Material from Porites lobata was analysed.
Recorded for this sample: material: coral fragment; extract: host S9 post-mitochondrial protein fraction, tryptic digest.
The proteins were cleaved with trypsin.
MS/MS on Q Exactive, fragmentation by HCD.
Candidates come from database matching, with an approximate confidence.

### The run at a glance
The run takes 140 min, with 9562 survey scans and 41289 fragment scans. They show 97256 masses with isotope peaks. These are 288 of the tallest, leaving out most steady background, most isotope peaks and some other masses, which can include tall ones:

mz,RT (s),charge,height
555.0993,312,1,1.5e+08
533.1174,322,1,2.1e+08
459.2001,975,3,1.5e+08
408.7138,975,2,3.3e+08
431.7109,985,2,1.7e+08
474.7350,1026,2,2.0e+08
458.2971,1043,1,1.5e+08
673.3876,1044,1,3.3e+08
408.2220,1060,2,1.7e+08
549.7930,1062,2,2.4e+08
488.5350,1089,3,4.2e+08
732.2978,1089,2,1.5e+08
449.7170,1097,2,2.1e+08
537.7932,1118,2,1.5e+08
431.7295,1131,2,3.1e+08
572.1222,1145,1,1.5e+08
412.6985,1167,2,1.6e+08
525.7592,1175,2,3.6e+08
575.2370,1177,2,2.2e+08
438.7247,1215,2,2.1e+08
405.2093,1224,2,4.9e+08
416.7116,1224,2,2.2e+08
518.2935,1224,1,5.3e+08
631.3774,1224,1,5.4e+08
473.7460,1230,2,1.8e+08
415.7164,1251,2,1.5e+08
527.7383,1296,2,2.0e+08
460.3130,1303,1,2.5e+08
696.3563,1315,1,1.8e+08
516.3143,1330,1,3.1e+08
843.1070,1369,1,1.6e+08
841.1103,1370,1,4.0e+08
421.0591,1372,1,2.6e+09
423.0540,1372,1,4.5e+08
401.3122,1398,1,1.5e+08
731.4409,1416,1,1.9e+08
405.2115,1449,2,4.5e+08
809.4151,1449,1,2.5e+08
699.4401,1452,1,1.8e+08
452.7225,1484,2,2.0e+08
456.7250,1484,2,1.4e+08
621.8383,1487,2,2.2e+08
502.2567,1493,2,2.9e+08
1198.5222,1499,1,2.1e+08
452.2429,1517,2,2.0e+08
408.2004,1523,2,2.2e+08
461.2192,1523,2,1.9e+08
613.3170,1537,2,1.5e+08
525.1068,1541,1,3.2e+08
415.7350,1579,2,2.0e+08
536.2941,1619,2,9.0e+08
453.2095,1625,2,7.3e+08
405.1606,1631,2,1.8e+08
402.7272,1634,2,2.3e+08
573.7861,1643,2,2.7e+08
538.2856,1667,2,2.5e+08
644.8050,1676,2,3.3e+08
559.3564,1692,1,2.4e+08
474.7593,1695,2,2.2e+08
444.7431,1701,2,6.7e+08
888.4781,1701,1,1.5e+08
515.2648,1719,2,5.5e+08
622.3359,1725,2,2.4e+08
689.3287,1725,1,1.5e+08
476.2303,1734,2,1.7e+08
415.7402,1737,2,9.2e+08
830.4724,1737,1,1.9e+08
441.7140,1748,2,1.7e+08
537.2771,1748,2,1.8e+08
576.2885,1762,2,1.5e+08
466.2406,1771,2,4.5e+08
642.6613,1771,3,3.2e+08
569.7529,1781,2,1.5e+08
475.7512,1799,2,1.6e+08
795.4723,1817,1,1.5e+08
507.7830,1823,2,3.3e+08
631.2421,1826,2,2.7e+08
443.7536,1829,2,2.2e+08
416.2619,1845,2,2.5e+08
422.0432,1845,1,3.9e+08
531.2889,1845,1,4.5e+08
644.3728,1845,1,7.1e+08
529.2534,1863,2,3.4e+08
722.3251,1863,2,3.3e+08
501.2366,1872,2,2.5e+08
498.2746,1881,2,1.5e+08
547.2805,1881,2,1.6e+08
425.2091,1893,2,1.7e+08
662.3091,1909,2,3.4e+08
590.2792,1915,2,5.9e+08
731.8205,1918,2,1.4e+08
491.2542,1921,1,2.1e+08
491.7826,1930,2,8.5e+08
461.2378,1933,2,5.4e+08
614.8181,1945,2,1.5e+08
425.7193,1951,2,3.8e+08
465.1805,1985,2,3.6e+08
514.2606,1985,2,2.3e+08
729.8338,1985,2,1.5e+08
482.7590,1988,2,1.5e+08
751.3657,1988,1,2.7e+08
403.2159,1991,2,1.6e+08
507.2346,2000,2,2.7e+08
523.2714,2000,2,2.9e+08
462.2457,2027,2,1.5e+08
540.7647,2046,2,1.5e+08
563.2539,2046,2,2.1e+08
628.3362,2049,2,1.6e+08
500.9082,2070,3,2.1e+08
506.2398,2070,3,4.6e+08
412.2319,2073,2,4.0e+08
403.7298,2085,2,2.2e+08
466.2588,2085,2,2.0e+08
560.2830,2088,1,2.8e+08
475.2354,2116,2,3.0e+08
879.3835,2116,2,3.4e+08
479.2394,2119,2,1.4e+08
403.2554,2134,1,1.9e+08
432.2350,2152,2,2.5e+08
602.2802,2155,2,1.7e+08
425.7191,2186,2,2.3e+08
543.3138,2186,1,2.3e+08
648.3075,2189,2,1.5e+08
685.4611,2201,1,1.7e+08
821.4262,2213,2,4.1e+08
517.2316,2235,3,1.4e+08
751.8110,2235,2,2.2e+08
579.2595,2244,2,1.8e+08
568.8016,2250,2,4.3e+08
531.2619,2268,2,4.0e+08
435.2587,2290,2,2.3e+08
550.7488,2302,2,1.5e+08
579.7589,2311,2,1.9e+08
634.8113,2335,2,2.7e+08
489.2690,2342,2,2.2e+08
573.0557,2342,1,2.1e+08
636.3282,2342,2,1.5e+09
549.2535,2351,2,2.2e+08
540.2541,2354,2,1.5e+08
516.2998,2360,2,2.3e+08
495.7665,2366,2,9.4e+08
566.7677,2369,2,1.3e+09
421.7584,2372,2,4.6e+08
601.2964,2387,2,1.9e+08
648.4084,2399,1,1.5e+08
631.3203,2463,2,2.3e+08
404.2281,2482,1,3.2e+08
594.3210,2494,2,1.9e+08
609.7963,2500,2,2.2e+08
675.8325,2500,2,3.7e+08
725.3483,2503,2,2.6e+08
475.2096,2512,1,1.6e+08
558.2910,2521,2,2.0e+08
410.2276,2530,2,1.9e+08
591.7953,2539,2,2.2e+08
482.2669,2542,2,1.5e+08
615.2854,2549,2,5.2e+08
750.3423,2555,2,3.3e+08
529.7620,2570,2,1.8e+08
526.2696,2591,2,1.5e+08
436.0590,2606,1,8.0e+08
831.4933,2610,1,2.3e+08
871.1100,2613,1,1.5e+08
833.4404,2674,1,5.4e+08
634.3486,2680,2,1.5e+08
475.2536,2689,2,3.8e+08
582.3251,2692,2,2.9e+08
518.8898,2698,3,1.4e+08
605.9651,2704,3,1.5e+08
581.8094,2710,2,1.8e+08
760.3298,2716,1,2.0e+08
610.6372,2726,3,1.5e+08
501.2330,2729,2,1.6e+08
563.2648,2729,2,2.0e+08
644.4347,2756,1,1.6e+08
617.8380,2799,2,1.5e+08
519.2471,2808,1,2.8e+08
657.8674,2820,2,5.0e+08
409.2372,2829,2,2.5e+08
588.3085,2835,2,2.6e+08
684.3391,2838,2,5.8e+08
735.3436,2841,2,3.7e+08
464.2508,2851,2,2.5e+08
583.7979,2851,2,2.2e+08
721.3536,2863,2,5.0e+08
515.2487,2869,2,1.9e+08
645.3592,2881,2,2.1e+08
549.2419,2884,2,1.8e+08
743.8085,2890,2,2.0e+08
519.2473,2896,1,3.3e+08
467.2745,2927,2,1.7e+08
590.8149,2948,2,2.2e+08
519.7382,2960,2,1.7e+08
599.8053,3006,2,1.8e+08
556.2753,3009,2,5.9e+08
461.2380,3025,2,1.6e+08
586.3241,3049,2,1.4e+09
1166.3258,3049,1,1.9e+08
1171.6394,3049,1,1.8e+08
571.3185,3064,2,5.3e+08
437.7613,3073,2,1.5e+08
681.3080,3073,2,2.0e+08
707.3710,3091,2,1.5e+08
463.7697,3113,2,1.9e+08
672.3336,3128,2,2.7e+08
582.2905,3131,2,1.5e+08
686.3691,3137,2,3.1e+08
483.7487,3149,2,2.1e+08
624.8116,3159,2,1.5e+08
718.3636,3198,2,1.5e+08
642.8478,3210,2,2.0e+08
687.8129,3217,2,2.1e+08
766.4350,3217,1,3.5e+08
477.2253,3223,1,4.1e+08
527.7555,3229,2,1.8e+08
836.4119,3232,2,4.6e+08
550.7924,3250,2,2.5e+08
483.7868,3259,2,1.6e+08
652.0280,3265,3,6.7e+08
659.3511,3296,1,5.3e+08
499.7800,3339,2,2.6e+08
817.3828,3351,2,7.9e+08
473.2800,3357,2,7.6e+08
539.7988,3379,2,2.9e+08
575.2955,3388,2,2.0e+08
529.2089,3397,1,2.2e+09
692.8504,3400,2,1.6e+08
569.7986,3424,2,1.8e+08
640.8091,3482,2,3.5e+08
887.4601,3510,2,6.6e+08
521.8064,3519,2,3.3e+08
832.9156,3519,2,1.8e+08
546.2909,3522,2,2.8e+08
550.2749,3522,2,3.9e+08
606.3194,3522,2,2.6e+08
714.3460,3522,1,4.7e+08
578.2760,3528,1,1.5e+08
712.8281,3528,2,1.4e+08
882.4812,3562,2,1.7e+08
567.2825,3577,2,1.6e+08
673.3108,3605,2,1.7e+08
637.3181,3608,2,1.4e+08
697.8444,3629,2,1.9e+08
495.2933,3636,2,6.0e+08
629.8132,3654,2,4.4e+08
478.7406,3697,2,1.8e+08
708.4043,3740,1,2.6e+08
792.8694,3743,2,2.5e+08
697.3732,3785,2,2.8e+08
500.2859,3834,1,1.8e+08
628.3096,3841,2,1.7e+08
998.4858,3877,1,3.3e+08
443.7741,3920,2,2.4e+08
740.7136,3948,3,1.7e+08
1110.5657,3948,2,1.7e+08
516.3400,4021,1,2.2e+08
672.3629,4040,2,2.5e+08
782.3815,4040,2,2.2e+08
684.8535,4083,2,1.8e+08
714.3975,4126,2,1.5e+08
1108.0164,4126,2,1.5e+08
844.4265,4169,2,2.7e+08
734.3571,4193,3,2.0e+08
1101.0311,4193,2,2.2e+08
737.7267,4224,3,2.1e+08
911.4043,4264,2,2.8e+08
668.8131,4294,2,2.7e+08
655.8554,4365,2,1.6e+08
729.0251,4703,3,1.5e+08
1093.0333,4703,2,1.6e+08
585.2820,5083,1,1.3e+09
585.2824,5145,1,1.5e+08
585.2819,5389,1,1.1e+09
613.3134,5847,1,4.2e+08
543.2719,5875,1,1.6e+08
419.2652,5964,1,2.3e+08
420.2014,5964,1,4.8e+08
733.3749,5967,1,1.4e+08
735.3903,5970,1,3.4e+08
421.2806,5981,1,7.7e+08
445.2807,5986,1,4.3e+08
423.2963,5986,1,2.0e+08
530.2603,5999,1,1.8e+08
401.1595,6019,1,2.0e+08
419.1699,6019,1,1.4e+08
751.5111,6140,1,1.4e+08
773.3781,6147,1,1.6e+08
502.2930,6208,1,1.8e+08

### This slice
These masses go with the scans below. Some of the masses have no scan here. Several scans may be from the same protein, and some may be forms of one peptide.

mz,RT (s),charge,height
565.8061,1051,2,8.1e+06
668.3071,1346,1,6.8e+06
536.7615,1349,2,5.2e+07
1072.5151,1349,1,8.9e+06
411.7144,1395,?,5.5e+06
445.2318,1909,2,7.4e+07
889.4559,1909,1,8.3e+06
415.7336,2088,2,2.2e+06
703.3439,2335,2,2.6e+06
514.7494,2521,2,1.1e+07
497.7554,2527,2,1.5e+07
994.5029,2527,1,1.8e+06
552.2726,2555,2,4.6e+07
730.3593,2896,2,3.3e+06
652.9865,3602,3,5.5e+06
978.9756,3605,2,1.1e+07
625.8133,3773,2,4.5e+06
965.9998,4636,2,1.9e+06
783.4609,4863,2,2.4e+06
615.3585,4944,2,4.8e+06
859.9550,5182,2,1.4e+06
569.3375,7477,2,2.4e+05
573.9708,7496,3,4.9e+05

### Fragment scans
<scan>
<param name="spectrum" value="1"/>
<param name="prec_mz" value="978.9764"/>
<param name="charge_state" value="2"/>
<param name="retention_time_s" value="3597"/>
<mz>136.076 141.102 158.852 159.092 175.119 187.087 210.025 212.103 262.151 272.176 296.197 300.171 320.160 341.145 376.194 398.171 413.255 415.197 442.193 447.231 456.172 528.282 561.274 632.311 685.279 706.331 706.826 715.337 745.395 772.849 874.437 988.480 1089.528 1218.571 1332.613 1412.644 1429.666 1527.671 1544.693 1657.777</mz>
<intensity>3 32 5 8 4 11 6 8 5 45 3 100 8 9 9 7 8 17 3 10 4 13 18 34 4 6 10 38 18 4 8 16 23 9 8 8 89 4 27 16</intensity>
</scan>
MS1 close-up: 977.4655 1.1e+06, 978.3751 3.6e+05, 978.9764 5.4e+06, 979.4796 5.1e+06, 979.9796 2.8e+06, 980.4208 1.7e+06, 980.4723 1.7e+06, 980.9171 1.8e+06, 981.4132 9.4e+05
Peak assignments:
- 175.119: y1
- 262.151: y2
- 376.194: y3
- 447.231: y4
- 561.274: y5
- 632.311: y6
- 745.395: y7
- 874.437: y8
- 988.480: y9
- 1089.528: y10
- 1218.571: y11
- 1332.613: y12
- 1429.666: y13
- 715.337: y13++
- 1544.693: y14
- 772.849: y14++
- 1657.777: y15
- 300.171: b2
- 413.255: b3
- 528.282: b4
- 1412.644: y13-NH3
- 706.331: y13-H2O++
- 706.826: y13-NH3++
- 1527.671: y14-NH3
- 272.176: a2
- 212.103: int(PN)
- 341.145: int(PNE)
- 415.197: int(WLD)
- 442.193: int(PNET)
- 456.172: int(DPNE)
- 685.279: int(PNETNE)
- 159.092: imm W
Candidate sequences:
  IWLDPNETNEIANANSR 0.99
Protein: Ribosomal protein L19 (PLOB_00047130, A0ABN8PRN4)

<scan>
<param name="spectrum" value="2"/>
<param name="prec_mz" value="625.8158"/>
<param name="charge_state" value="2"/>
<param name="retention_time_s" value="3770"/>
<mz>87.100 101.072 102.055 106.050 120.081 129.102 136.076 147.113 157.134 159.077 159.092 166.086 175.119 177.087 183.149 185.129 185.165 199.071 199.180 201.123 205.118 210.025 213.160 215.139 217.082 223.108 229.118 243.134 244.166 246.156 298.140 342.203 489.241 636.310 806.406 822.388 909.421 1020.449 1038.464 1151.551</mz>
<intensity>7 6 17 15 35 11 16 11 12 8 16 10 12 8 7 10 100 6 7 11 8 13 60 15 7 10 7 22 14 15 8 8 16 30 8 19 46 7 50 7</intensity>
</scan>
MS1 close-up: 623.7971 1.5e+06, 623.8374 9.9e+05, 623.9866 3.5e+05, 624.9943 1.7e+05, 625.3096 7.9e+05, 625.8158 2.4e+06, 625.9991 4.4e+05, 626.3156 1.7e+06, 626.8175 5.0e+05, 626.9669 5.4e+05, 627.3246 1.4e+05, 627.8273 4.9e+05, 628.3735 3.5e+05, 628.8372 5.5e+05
Peak assignments:
- 175.119: y1
- 246.156: y2
- 489.241: y4
- 636.310: y5
- 822.388: y6
- 909.421: y7
- 1038.464: y8
- 1151.551: y9
- 213.160: b2
- 342.203: b3
- 1020.449: y8-H2O
- 185.165: a2
- 199.071: int(ES-H2O)
- 215.139: int(LE-CO)
- 217.082: int(ES)
- 243.134: int(LE)
- 102.055: imm E
- 120.081: imm F
- 159.092: imm W
Candidate sequences:
  VLESWFNEAR 0.90
Protein: DUF885 domain-containing protein (PLOB_00018724, A0ABN8NKT2)

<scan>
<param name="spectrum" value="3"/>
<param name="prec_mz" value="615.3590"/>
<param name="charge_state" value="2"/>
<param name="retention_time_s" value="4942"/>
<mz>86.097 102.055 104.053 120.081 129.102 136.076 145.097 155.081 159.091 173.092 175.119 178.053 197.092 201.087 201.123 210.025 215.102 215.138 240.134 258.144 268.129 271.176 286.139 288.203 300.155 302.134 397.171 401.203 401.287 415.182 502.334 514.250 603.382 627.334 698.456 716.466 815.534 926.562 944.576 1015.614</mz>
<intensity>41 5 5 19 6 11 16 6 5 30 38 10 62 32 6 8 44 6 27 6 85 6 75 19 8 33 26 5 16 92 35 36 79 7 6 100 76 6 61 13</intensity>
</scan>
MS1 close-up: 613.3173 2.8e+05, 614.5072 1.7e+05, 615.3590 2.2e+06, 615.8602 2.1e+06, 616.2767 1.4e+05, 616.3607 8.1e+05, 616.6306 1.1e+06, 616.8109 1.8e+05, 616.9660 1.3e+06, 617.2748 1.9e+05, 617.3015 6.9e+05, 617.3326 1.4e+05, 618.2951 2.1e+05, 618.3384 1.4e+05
Peak assignments:
- 175.119: y1
- 288.203: y2
- 401.287: y3
- 502.334: y4
- 603.382: y5
- 716.466: y6
- 815.534: y7
- 944.576: y8
- 1015.614: y9
- 215.102: b2
- 286.139: b3
- 415.182: b4
- 514.250: b5
- 627.334: b6
- 271.176: y2-NH3
- 698.456: y6-H2O
- 926.562: y8-H2O
- 197.092: b2-H2O
- 268.129: b3-H2O
- 397.171: b4-H2O
- 258.144: a3
- 145.097: int(TA-CO)
- 155.081: int(TA-H2O)
- 173.092: int(TA)
- 201.087: int(AE)
- 215.138: int(LT)
- 300.155: int(AEV)
- 302.134: int(TAE)
- 401.203: int(TAEV)
- 86.097: imm L/I
- 102.055: imm E
Candidate sequences:
  (ac)-ATAEVLTTIIR 0.99
Protein: MOB-like protein phocein (PLOB_00033927, A0ABN8P162)

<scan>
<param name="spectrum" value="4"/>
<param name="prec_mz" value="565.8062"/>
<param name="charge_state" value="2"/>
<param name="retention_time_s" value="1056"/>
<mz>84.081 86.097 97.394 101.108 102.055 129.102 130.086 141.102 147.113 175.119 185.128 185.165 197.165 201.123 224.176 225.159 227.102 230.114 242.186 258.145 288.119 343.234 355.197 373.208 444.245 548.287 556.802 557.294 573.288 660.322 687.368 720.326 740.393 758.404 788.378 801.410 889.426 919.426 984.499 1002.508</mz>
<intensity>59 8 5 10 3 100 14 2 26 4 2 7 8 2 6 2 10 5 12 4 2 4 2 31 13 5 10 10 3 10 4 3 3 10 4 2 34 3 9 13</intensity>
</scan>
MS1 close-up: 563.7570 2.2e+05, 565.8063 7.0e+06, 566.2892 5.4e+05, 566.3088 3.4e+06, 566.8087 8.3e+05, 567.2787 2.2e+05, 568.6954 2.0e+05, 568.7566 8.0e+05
Peak assignments:
- 147.113: y1
- 373.208: y3
- 444.245: y4
- 573.288: y5
- 660.322: y6
- 788.378: y7
- 889.426: y8
- 1002.508: y9
- 242.186: b2
- 343.234: b3
- 687.368: b6
- 758.404: b7
- 984.499: b9
- 129.102: y1-H2O
- 130.086: y1-NH3
- 258.145: y2-H2O
- 355.197: y3-H2O
- 224.176: b2-H2O
- 225.159: b2-NH3
- 740.393: b7-H2O
- 101.108: a1
- 556.802: precursor-H2O++
- 557.294: precursor-NH3++
- 227.102: int(PE)
- 230.114: int(TQ)
- 288.119: int(SEA)
- 84.081: imm K-NH3
- 86.097: imm L/I
- 102.055: imm E
Candidate sequences:
  KLTQSEAPEK 0.99
Protein: dihydrofolate reductase (PLOB_00031405, A0ABN8NWB1)

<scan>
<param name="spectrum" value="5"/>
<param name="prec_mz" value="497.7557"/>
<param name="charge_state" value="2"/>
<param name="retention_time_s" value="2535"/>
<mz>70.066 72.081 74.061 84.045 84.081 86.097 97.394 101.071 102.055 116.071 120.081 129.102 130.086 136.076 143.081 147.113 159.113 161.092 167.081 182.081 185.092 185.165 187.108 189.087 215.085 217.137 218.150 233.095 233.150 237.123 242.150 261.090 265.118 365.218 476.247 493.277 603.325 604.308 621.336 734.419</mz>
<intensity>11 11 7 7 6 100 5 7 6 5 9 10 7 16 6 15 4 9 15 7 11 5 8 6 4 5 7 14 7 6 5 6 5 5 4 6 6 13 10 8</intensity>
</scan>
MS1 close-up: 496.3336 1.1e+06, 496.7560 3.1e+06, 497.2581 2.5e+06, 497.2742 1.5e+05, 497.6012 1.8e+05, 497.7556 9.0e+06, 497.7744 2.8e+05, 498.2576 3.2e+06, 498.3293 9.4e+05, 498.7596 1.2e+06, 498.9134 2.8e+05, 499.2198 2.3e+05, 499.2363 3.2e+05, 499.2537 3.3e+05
Peak assignments:
- 147.113: y1
- 218.150: y2
- 365.218: y3
- 493.277: y4
- 621.336: y5
- 734.419: y6
- 261.090: b2
- 129.102: y1-H2O
- 130.086: y1-NH3
- 476.247: y4-NH3
- 604.308: y5-NH3
- 102.055: a1
- 233.095: a2
- 242.150: int(IQ)
- 84.045: imm E-H2O
- 84.081: imm K-NH3
- 86.097: imm L/I
- 101.071: imm Q
- 120.081: imm F
Candidate sequences:
  EMIQQFAK 0.98
Protein: Ribosomal protein L19 (PLOB_00047130, A0ABN8PRN4)

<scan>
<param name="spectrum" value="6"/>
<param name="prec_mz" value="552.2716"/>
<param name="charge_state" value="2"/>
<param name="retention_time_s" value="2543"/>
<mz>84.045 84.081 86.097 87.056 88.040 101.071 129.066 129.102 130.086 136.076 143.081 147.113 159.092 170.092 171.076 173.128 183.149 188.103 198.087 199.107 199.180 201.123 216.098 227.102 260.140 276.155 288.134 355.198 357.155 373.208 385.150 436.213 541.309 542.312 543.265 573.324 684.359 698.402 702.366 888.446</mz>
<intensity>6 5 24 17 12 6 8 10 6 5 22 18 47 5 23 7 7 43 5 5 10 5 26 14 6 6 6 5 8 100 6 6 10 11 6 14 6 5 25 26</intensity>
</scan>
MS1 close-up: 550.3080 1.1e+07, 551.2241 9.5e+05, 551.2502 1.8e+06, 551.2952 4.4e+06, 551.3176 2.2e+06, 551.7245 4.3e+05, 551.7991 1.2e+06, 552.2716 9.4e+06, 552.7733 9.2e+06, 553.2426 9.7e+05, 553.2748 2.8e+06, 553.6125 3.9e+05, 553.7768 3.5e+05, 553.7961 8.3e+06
Peak assignments:
- 147.113: y1
- 276.155: y2
- 373.208: y3
- 573.324: y5
- 702.366: y6
- 888.446: y7
- 216.098: b2
- 129.102: y1-H2O
- 130.086: y1-NH3
- 355.198: y3-H2O
- 684.359: y6-H2O
- 436.213: y7-NH3++
- 198.087: b2-H2O
- 385.150: b3-NH3
- 87.056: a1
- 188.103: a2
- 543.265: precursor-H2O++
- 173.128: int(SI-CO)
- 199.107: int(PE-CO)
- 201.123: int(SI)
- 227.102: int(PE)
- 260.140: int(TW-CO)
- 288.134: int(TW)
- 84.045: imm E-H2O
- 84.081: imm K-NH3
- 86.097: imm L/I
- 159.092: imm W
Candidate sequences:
  NTWESIPEK 0.99
Protein: dihydrofolate reductase (PLOB_00031405, A0ABN8NWB1)

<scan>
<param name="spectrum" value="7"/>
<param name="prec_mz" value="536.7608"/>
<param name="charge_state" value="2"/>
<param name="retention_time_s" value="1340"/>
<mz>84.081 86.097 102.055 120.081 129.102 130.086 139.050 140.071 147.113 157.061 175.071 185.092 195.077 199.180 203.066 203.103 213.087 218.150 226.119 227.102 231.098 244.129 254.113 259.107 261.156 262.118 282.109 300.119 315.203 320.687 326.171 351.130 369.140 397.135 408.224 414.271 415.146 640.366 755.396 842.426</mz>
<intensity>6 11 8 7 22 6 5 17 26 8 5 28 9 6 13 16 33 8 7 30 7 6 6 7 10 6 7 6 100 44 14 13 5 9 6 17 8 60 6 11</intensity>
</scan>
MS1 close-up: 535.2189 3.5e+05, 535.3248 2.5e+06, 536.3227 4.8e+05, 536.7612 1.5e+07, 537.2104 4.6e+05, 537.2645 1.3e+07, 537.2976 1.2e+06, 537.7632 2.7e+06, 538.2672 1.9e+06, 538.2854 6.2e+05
Peak assignments:
- 147.113: y1
- 218.150: y2
- 315.203: y3
- 414.271: y4
- 640.366: y6
- 320.687: y6++
- 755.396: y7
- 842.426: y8
- 231.098: b2
- 129.102: y1-H2O
- 130.086: y1-NH3
- 213.087: b2-H2O
- 300.119: b3-H2O
- 415.146: b4-H2O
- 102.055: a1
- 203.103: a2
- 175.071: int(SD-CO)
- 203.066: int(SD)
- 227.102: int(PE)
- 326.171: int(PEV)
- 84.081: imm K-NH3
Candidate sequences:
  ETSDPEVPAK 0.99
Protein: dihydrofolate reductase (PLOB_00031405, A0ABN8NWB1)

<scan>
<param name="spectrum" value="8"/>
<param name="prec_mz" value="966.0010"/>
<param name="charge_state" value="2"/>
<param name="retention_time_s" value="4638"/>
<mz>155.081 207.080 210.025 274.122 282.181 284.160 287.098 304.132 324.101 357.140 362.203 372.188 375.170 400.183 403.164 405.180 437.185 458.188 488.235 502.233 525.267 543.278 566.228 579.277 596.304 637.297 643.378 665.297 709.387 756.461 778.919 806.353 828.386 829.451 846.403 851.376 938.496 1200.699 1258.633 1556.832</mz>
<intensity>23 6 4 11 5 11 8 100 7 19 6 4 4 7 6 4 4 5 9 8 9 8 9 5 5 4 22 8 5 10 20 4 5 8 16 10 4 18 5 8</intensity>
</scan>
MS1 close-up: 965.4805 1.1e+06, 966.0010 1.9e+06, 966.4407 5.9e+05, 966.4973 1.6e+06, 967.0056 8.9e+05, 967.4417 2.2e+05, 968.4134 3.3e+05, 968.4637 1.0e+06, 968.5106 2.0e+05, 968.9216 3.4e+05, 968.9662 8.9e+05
Peak assignments: -
Candidate sequences: unidentified

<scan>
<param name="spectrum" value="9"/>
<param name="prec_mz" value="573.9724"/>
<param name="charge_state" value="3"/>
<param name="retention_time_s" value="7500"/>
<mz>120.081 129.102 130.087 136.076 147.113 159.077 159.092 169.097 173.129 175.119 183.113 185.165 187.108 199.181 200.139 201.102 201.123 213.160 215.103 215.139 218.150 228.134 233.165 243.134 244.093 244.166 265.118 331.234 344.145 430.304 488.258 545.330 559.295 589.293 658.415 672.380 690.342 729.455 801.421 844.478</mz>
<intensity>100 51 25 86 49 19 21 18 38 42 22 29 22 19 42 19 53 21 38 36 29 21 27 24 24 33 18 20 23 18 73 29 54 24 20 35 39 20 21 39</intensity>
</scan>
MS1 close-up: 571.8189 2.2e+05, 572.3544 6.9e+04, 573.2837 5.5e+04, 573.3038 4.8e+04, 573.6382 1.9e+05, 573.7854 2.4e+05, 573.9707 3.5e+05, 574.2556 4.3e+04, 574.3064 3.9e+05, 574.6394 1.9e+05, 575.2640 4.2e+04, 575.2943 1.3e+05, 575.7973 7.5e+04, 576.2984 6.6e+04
Peak assignments:
- 147.113: y1
- 218.150: y2
- 331.234: y3
- 430.304: y4
- 545.330: y5
- 658.415: y6
- 729.455: y7
- 844.478: y8
- 201.123: b2
- 129.102: y1-H2O
- 130.087: y1-NH3
- 200.139: y2-H2O
- 801.421: y15-H2O++
- 183.113: b2-H2O
- 173.129: a2
Candidate sequences:
  VTVC(cam)SSLQDALDVLAK at M+1 0.99
Protein: dihydrofolate reductase (PLOB_00031405, A0ABN8NWB1)

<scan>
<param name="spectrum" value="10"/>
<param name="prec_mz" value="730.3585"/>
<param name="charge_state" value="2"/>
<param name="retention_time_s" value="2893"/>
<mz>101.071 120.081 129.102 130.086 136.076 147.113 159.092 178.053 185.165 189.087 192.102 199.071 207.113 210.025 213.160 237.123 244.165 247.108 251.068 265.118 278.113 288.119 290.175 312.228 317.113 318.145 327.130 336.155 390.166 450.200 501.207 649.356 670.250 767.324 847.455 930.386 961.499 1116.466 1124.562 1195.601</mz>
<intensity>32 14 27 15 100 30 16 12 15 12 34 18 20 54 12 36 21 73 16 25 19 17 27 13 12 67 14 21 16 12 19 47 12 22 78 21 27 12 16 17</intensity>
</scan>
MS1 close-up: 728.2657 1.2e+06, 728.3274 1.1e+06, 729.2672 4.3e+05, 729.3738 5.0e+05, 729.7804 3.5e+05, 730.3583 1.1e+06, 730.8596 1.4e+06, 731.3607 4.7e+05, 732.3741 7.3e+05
Peak assignments:
- 147.113: y1
- 649.356: y5
- 847.455: y7
- 961.499: y8
- 1124.562: y9
- 1195.601: y10
- 265.118: b2
- 336.155: b3
- 129.102: y1-H2O
- 130.086: y1-NH3
- 247.108: b2-H2O
- 318.145: b3-H2O
- 237.123: a2
- 278.113: int(YN)
- 390.166: int(PEY)
- 136.076: imm Y
Candidate sequences:
  YTAYNPTPEYIK 0.99
Protein: DUF885 domain-containing protein (PLOB_00018724, A0ABN8NKT2)
Probably mixed in: DTQWYSTEDGMK, 2+, precursor 730.81. Ions: y4 450.200, y7 767.324, y8 930.386, y9 1116.466

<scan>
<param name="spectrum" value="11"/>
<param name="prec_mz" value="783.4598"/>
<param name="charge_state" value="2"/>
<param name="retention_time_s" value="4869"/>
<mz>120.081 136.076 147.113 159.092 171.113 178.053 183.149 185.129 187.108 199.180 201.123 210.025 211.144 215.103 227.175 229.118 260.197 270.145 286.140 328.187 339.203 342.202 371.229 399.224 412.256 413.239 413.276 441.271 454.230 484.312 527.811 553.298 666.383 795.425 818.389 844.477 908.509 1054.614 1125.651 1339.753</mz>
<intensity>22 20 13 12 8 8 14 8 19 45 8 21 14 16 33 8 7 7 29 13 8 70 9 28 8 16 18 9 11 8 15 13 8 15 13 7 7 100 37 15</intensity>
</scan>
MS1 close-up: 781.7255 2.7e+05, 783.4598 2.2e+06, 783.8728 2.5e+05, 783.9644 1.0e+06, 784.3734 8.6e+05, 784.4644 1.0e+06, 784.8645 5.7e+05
Peak assignments:
- 147.113: y1
- 260.197: y2
- 844.477: y7
- 1054.614: y9
- 527.811: y9++
- 1125.651: y10
- 1339.753: y12
- 227.175: b2
- 342.202: b3
- 441.271: b4
- 371.229: y3-H2O
- 484.312: y4-H2O
- 199.180: a2
- 413.276: a4
- 171.113: int(VA)
- 183.149: int(PL-CO)
- 187.108: int(DV-CO)
- 201.123: int(LD-CO)
- 211.144: int(PL)
- 215.103: int(DV)
- 229.118: int(LD)
- 286.140: int(DVA)
- 328.187: int(LDV)
- 339.203: int(PLQ)
- 399.224: int(LDVA)
- 454.230: int(PLQD)
- 553.298: int(PLQDV)
- 666.383: int(PLQDVI)
Candidate sequences:
  LLDVAPLQDVIEIK 0.99
Protein: Electron transfer flavoprotein subunit alpha (PLOB_00030790, A0ABN8MUX6)

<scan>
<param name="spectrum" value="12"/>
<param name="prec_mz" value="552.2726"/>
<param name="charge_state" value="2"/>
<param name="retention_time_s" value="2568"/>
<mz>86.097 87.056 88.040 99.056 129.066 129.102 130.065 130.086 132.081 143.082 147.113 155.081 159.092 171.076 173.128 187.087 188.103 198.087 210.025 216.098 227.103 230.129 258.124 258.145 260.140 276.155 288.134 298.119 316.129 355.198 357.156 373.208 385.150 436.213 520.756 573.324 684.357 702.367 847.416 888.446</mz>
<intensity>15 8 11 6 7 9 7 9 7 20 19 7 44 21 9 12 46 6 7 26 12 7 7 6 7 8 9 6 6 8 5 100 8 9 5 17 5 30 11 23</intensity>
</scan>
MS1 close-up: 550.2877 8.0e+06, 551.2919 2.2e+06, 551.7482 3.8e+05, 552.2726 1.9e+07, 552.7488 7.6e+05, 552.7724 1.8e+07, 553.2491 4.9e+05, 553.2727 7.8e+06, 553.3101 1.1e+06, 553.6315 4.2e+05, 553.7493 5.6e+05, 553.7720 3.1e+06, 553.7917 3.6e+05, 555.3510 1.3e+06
Same precursor as scan 6 and at about the same time. Recurring here: scan 6's b2, y1, y2, y3, y5, y6 and y7.
Peak assignments:
- 147.113: y1
- 276.155: y2
- 373.208: y3
- 573.324: y5
- 702.367: y6
- 888.446: y7
- 216.098: b2
- 129.102: y1-H2O
- 130.086: y1-NH3
- 258.145: y2-H2O
- 355.198: y3-H2O
- 684.357: y6-H2O
- 436.213: y7-NH3++
- 198.087: b2-H2O
- 385.150: b3-NH3
- 87.056: a1
- 188.103: a2
- 227.103: int(PE)
- 260.140: int(TW-CO)
- 288.134: int(TW)
- 298.119: int(WE-H2O)
- 316.129: int(WE)
- 86.097: imm L/I
- 159.092: imm W
Candidate sequences:
  NTWESIPEK 0.99
Protein: dihydrofolate reductase (PLOB_00031405, A0ABN8NWB1)

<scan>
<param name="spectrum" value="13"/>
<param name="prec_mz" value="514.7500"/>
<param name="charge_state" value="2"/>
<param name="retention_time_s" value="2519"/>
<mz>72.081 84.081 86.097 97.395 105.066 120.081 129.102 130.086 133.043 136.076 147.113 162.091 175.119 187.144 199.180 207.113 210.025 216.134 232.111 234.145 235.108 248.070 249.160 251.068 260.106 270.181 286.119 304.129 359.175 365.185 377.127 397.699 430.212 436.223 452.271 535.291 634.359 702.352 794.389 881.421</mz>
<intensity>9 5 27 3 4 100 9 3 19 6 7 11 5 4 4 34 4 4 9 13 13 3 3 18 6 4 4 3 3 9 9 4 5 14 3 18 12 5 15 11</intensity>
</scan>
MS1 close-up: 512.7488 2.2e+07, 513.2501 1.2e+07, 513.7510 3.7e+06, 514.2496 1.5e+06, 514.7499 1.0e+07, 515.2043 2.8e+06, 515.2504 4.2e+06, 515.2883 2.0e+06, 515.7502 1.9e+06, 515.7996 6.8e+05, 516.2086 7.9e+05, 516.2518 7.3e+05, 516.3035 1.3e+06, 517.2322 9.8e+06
Peak assignments:
- 147.113: y1
- 234.145: y2
- 365.185: y3
- 436.223: y4
- 535.291: y5
- 634.359: y6
- 794.389: y7
- 397.699: y7++
- 881.421: y8
- 235.108: b2
- 129.102: y1-H2O
- 130.086: y1-NH3
- 216.134: y2-H2O
- 377.127: b3-H2O
- 207.113: a2
- 232.111: int(C(cam)V-CO)
- 248.070: int(SC(cam))
- 260.106: int(C(cam)V)
- 270.181: int(VVA)
- 359.175: int(C(cam)VV)
- 430.212: int(C(cam)VVA)
- 72.081: imm V
- 84.081: imm K-NH3
- 120.081: imm F
- 133.043: imm C(cam)
Candidate sequences:
  FSC(cam)VVAMSK 0.99
Protein: dihydrofolate reductase (PLOB_00031405, A0ABN8NWB1)

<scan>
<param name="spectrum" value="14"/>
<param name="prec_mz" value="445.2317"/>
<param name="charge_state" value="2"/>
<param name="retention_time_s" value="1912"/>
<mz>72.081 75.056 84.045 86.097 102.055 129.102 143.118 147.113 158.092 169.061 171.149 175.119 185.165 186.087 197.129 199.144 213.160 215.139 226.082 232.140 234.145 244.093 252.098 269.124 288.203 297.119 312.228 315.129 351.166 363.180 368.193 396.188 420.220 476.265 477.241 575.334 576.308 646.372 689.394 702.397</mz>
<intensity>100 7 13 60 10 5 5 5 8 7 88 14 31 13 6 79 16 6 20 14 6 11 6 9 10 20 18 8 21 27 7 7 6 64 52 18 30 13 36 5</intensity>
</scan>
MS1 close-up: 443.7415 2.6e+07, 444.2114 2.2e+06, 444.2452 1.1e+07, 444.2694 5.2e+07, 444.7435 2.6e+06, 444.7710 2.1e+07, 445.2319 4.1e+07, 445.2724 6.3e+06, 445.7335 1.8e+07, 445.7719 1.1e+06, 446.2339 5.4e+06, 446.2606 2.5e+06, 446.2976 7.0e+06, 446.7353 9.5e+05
Peak assignments:
- 175.119: y1
- 232.140: y2
- 363.180: y3
- 476.265: y4
- 575.334: y5
- 646.372: y6
- 244.093: b2
- 315.129: b3
- 158.092: y1-NH3
- 226.082: b2-H2O
- 297.119: b3-H2O
- 396.188: b4-H2O
- 102.055: a1
- 185.165: int(VI-CO)
- 186.087: int(NA)
- 213.160: int(VI)
- 72.081: imm V
- 84.045: imm E-H2O
- 86.097: imm L/I
Candidate sequences:
  ENAVIMGR 0.99
Protein: dihydrofolate reductase (PLOB_00031405, A0ABN8NWB1)

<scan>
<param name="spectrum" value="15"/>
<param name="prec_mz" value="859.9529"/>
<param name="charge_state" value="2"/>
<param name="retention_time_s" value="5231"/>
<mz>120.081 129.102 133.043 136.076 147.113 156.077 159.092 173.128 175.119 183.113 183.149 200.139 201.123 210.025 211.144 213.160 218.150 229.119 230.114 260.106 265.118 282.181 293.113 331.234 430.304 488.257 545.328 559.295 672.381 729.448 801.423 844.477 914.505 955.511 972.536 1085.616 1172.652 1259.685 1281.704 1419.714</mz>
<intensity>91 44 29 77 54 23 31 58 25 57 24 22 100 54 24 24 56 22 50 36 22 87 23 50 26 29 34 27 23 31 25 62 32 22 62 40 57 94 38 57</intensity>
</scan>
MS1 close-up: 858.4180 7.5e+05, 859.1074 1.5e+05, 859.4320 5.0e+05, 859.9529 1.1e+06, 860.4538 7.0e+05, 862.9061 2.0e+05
Peak assignments:
- 147.113: y1
- 218.150: y2
- 331.234: y3
- 430.304: y4
- 545.328: y5
- 729.448: y7
- 844.477: y8
- 972.536: y9
- 1085.616: y10
- 1172.652: y11
- 1259.685: y12
- 1419.714: y13
- 201.123: b2
- 129.102: y1-H2O
- 200.139: y2-H2O
- 955.511: y9-NH3
- 183.113: b2-H2O
- 282.181: b3-H2O
- 173.128: a2
- 213.160: int(VL)
- 229.119: int(LD)
- 260.106: int(VC(cam))
- 133.043: imm C(cam)
Candidate sequences:
  VTVC(cam)SSLQDALDVLAK 0.99
Protein: dihydrofolate reductase (PLOB_00031405, A0ABN8NWB1)

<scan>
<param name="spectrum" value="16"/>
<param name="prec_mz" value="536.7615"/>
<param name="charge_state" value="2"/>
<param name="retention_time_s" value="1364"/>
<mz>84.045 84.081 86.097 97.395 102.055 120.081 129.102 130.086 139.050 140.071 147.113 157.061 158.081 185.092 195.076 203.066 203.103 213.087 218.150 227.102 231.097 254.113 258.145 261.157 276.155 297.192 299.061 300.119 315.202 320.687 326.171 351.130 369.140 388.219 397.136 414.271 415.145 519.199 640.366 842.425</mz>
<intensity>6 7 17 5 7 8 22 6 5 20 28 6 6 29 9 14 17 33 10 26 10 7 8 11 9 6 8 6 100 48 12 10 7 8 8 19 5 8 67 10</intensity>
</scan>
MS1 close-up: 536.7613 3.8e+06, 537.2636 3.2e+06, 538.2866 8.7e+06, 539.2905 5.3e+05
The same precursor as scan 7 and at about the same time. The peaks in common include scan 7's b2, y1, y2, y3, y4, y6, y6++ and y8.
Peak assignments:
- 147.113: y1
- 218.150: y2
- 315.202: y3
- 414.271: y4
- 640.366: y6
- 320.687: y6++
- 842.425: y8
- 231.097: b2
- 129.102: y1-H2O
- 130.086: y1-NH3
- 297.192: y3-H2O
- 213.087: b2-H2O
- 300.119: b3-H2O
- 415.145: b4-H2O
- 102.055: a1
- 203.103: a2
- 203.066: int(SD)
- 227.102: int(PE)
- 326.171: int(PEV)
- 84.045: imm E-H2O
- 84.081: imm K-NH3
Candidate sequences:
  ETSDPEVPAK 0.99
Protein: dihydrofolate reductase (PLOB_00031405, A0ABN8NWB1)

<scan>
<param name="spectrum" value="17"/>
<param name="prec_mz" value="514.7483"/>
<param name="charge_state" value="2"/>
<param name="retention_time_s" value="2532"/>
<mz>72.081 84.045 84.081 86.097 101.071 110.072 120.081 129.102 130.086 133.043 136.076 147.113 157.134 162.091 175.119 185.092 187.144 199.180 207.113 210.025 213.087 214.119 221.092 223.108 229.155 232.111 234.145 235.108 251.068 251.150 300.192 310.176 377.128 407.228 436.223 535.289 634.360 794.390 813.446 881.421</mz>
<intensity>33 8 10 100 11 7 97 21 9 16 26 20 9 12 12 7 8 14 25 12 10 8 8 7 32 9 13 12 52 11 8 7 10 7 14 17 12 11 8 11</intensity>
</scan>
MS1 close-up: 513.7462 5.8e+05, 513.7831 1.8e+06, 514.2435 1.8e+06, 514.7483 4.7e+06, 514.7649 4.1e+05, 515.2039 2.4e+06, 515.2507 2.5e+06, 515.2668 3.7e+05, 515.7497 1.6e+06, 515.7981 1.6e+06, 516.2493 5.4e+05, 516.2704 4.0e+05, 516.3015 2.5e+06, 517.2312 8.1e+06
Same precursor as scan 13 and at about the same time. The peaks in common include scan 13's b2, y1, y2, y4, y5, y6, y7 and y8.
Peak assignments:
- 147.113: y1
- 234.145: y2
- 436.223: y4
- 535.289: y5
- 634.360: y6
- 794.390: y7
- 881.421: y8
- 235.108: b2
- 129.102: y1-H2O
- 130.086: y1-NH3
- 377.128: b3-H2O
- 207.113: a2
- 72.081: imm V
- 84.081: imm K-NH3
- 120.081: imm F
- 133.043: imm C(cam)
Candidate sequences:
  FSC(cam)VVAMSK 0.99
Protein: dihydrofolate reductase (PLOB_00031405, A0ABN8NWB1)

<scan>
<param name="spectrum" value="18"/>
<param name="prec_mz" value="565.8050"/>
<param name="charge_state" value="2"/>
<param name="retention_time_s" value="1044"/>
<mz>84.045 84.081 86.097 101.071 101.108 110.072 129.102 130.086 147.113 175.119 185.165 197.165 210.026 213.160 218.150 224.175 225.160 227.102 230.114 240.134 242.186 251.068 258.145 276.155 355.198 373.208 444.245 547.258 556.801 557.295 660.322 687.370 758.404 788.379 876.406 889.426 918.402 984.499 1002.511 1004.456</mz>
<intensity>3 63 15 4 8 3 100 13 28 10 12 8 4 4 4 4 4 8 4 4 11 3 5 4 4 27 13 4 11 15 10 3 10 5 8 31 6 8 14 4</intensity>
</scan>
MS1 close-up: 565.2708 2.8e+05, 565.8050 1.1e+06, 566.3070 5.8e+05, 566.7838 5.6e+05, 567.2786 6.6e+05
The same precursor as scan 4 and at about the same time. Shared peaks include that scan's b9, y1, y3, y4, y6, y7, y8 and y9.
Peak assignments:
- 147.113: y1
- 276.155: y2
- 373.208: y3
- 444.245: y4
- 660.322: y6
- 788.379: y7
- 889.426: y8
- 1002.511: y9
- 242.186: b2
- 687.370: b6
- 758.404: b7
- 984.499: b9
- 129.102: y1-H2O
- 130.086: y1-NH3
- 258.145: y2-H2O
- 355.198: y3-H2O
- 224.175: b2-H2O
- 225.160: b2-NH3
- 101.108: a1
- 556.801: precursor-H2O++
- 557.295: precursor-NH3++
- 227.102: int(PE)
- 230.114: int(TQ)
- 84.045: imm E-H2O
- 84.081: imm K-NH3
- 86.097: imm L/I
- 101.071: imm Q
Candidate sequences:
  KLTQSEAPEK 0.99
Protein: dihydrofolate reductase (PLOB_00031405, A0ABN8NWB1)

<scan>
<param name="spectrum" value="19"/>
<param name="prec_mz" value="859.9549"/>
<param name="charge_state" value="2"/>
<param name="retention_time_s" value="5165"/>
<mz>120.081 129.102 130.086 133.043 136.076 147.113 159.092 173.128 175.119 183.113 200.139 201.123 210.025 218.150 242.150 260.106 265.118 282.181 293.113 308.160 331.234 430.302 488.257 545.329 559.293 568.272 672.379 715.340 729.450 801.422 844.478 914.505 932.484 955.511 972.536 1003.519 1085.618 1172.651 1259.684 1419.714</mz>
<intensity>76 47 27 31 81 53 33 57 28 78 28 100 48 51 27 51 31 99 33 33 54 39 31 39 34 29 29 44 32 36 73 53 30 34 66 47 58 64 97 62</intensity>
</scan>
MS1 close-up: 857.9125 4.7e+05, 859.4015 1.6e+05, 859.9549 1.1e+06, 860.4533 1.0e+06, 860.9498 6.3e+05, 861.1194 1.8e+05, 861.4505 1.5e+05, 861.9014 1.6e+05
Same precursor as scan 15. The peaks in common include scan 15's y5, y7, y8, y9, y10, y11, y12 and y13.
Peak assignments:
- 147.113: y1
- 218.150: y2
- 331.234: y3
- 430.302: y4
- 545.329: y5
- 729.450: y7
- 844.478: y8
- 972.536: y9
- 1085.618: y10
- 1172.651: y11
- 1259.684: y12
- 1419.714: y13
- 201.123: b2
- 129.102: y1-H2O
- 130.086: y1-NH3
- 200.139: y2-H2O
- 955.511: y9-NH3
- 183.113: b2-H2O
- 282.181: b3-H2O
- 173.128: a2
- 242.150: int(LQ)
- 260.106: int(VC(cam))
- 133.043: imm C(cam)
Candidate sequences:
  VTVC(cam)SSLQDALDVLAK 0.99
Protein: dihydrofolate reductase (PLOB_00031405, A0ABN8NWB1)

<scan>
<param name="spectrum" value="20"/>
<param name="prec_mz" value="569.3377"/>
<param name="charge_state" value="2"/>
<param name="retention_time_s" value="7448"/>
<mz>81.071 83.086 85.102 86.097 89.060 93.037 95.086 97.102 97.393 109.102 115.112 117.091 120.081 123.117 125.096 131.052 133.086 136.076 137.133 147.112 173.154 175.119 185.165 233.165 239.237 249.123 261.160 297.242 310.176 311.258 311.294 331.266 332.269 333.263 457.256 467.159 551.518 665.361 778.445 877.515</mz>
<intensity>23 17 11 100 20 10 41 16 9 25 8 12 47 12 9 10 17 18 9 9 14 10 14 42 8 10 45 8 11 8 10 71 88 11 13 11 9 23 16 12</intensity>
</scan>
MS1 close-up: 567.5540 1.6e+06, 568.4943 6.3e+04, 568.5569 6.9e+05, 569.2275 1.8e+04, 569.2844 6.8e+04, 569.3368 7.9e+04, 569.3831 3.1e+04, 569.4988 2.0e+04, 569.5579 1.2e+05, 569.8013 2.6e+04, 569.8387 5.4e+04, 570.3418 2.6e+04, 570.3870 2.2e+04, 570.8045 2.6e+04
Peak assignments:
- 147.112: y1
- 310.176: y2
- 665.361: y7
- 778.445: y8
- 877.515: y9
- 261.160: b2
- 233.165: a2
- 86.097: imm L/I
- 120.081: imm F
- 136.076: imm Y
Candidate sequences:
  IFVIGGAAVYK 0.99
Protein: dihydrofolate reductase (PLOB_00031405, A0ABN8NWB1)

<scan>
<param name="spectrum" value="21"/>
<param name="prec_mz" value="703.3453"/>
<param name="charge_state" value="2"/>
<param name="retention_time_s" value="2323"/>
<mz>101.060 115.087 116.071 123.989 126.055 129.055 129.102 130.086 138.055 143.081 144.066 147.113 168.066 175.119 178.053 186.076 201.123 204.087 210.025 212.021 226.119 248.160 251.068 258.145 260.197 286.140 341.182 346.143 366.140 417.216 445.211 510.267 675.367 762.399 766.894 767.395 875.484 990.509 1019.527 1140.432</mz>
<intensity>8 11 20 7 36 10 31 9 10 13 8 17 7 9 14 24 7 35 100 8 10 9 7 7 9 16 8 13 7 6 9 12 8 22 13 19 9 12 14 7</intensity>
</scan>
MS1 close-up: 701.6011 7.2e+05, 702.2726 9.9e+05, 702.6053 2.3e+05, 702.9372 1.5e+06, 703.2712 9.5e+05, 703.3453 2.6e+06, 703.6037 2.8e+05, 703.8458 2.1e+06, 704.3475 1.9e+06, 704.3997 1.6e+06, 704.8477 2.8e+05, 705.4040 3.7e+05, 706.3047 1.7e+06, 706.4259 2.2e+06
Peak assignments:
- 147.113: y1
- 248.160: y2
- 675.367: y6
- 762.399: y7
- 875.484: y8
- 990.509: y9
- 143.081: b2
- 129.102: y1-H2O
- 130.086: y1-NH3
- 115.087: a2
Candidate sequences:
  AASGEDLSADQLTK 0.99
Protein: RRM domain-containing protein (PLOB_00012937, A0ABN8R4Q9)

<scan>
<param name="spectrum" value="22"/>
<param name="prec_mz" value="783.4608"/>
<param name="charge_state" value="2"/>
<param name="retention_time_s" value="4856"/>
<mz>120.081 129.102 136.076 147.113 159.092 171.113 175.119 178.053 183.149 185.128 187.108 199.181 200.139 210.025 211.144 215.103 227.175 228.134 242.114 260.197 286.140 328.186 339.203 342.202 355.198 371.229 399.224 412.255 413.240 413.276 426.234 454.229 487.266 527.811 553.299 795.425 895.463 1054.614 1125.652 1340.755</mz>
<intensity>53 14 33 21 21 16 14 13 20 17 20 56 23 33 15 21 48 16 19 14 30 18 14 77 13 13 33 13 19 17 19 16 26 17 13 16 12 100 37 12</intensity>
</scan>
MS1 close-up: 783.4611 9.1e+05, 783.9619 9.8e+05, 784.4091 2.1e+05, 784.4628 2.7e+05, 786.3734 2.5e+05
Same precursor as scan 11 and at about the same time. Shared peaks include scan 11's b2, b3, y1, y2, y9, y9++ and y10.
Peak assignments:
- 147.113: y1
- 260.197: y2
- 1054.614: y9
- 527.811: y9++
- 1125.652: y10
- 227.175: b2
- 342.202: b3
- 129.102: y1-H2O
- 371.229: y3-H2O
- 199.181: a2
- 286.140: int(DVA)
- 328.186: int(LDV)
- 339.203: int(PLQ)
- 399.224: int(LDVA)
- 454.229: int(PLQD)
- 553.299: int(PLQDV)
Candidate sequences:
  LLDVAPLQDVIEIK 0.90
Protein: Electron transfer flavoprotein subunit alpha (PLOB_00030790, A0ABN8MUX6)

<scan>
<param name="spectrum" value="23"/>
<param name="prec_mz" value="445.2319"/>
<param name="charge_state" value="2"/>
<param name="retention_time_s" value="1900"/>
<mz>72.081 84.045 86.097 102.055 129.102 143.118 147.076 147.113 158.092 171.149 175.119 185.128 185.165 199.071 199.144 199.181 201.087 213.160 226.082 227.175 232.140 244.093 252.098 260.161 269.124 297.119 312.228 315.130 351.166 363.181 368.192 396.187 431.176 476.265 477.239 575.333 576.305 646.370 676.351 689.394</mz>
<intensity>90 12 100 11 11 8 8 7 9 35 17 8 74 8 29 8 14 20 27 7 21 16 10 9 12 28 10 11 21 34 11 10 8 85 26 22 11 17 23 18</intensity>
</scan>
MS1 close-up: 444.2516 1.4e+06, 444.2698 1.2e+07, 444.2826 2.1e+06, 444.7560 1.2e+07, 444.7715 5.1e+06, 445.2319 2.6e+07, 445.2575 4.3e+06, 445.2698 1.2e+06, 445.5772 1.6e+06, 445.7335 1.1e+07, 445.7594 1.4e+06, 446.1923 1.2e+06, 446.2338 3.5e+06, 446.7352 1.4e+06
The same precursor as scan 14 and at about the same time. The peaks in common include that scan's b2, b3, y1, y2, y3, y4, y5 and y6.
Peak assignments:
- 175.119: y1
- 232.140: y2
- 363.181: y3
- 476.265: y4
- 575.333: y5
- 646.370: y6
- 244.093: b2
- 315.130: b3
- 158.092: y1-NH3
- 226.082: b2-H2O
- 297.119: b3-H2O
- 396.187: b4-H2O
- 102.055: a1
- 185.165: int(VI-CO)
- 213.160: int(VI)
- 72.081: imm V
- 84.045: imm E-H2O
- 86.097: imm L/I
Candidate sequences:
  ENAVIMGR 0.99
Protein: dihydrofolate reductase (PLOB_00031405, A0ABN8NWB1)

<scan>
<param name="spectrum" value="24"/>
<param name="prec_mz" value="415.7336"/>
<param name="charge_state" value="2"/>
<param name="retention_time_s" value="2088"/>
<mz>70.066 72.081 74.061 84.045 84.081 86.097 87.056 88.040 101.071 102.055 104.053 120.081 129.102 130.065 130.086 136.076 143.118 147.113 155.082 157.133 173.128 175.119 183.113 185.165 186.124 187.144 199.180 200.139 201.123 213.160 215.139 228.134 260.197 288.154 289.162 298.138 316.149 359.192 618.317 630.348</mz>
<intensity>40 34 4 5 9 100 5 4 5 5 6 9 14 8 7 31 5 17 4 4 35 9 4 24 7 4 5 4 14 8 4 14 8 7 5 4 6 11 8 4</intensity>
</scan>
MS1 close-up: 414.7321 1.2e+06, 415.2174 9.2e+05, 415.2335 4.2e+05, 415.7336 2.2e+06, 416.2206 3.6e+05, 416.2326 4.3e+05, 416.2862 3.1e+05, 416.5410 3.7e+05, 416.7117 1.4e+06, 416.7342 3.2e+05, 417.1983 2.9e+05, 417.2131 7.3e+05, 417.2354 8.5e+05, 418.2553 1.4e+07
Peak assignments:
- 147.113: y1
- 359.192: y3
- 630.348: y6
- 201.123: b2
- 288.154: b3
- 129.102: y1-H2O
- 130.086: y1-NH3
- 183.113: b2-H2O
- 173.128: a2
- 70.066: imm P
- 84.081: imm K-NH3
- 86.097: imm L/I
- 88.040: imm D
Candidate sequences:
  SLSLAPDK 0.35
Protein: DUF885 domain-containing protein (PLOB_00018724, A0ABN8NKT2), if the peptide is right

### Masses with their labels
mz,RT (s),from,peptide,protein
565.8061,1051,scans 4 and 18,KLTQSEAPEK,dihydrofolate reductase (A0ABN8NWB1)
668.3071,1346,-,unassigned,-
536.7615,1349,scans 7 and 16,ETSDPEVPAK,dihydrofolate reductase (A0ABN8NWB1)
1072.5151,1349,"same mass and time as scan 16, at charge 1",ETSDPEVPAK,dihydrofolate reductase (A0ABN8NWB1)
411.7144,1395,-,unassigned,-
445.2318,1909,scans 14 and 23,ENAVIMGR,dihydrofolate reductase (A0ABN8NWB1)
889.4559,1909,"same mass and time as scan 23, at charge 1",ENAVIMGR,dihydrofolate reductase (A0ABN8NWB1)
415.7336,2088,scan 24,SLSLAPDK (only a guess),"DUF885 domain-containing protein (A0ABN8NKT2), if the peptide is right"
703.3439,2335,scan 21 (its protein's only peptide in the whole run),AASGEDLSADQLTK,RRM domain-containing protein (A0ABN8R4Q9) (rests on one peptide)
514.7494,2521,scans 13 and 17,FSC(cam)VVAMSK,dihydrofolate reductase (A0ABN8NWB1)
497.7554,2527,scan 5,EMIQQFAK,Ribosomal protein L19 (A0ABN8PRN4)
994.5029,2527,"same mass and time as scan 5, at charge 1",EMIQQFAK,Ribosomal protein L19 (A0ABN8PRN4)
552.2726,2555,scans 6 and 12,NTWESIPEK,dihydrofolate reductase (A0ABN8NWB1)
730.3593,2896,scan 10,YTAYNPTPEYIK,DUF885 domain-containing protein (A0ABN8NKT2)
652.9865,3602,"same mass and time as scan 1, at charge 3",IWLDPNETNEIANANSR,Ribosomal protein L19 (A0ABN8PRN4)
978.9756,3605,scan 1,IWLDPNETNEIANANSR,Ribosomal protein L19 (A0ABN8PRN4)
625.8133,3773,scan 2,VLESWFNEAR,DUF885 domain-containing protein (A0ABN8NKT2)
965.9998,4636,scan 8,unassigned,-
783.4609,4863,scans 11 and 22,LLDVAPLQDVIEIK,Electron transfer flavoprotein subunit alpha (A0ABN8MUX6)
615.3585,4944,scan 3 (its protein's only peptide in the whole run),(ac)-ATAEVLTTIIR,MOB-like protein phocein (A0ABN8P162) (rests on one peptide)
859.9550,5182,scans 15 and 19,VTVC(cam)SSLQDALDVLAK,dihydrofolate reductase (A0ABN8NWB1)
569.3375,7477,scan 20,IFVIGGAAVYK,dihydrofolate reductase (A0ABN8NWB1)
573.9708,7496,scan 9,VTVC(cam)SSLQDALDVLAK at M+1,dihydrofolate reductase (A0ABN8NWB1)

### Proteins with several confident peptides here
- Scans 1 and 5: 2 peptides of Ribosomal protein L19 (PLOB_00047130, A0ABN8PRN4). These scans cover residues 39-55 and 200-207 of its 213 residues.
- Scans 2 and 10: 2 peptides of DUF885 domain-containing protein (PLOB_00018724, A0ABN8NKT2). These scans cover residues 831-842 and 1198-1207 of its 1503 residues. Scan 24 may belong here too.
- Scans 4, 6, 7, 9, 12, 13, 14, 15, 16, 17, 18, 19, 20 and 23: 7 peptides of dihydrofolate reductase (PLOB_00031405, A0ABN8NWB1). These scans cover residues 7-15, 48-64, 79-104, 111-121 and 157-166 of its 183 residues.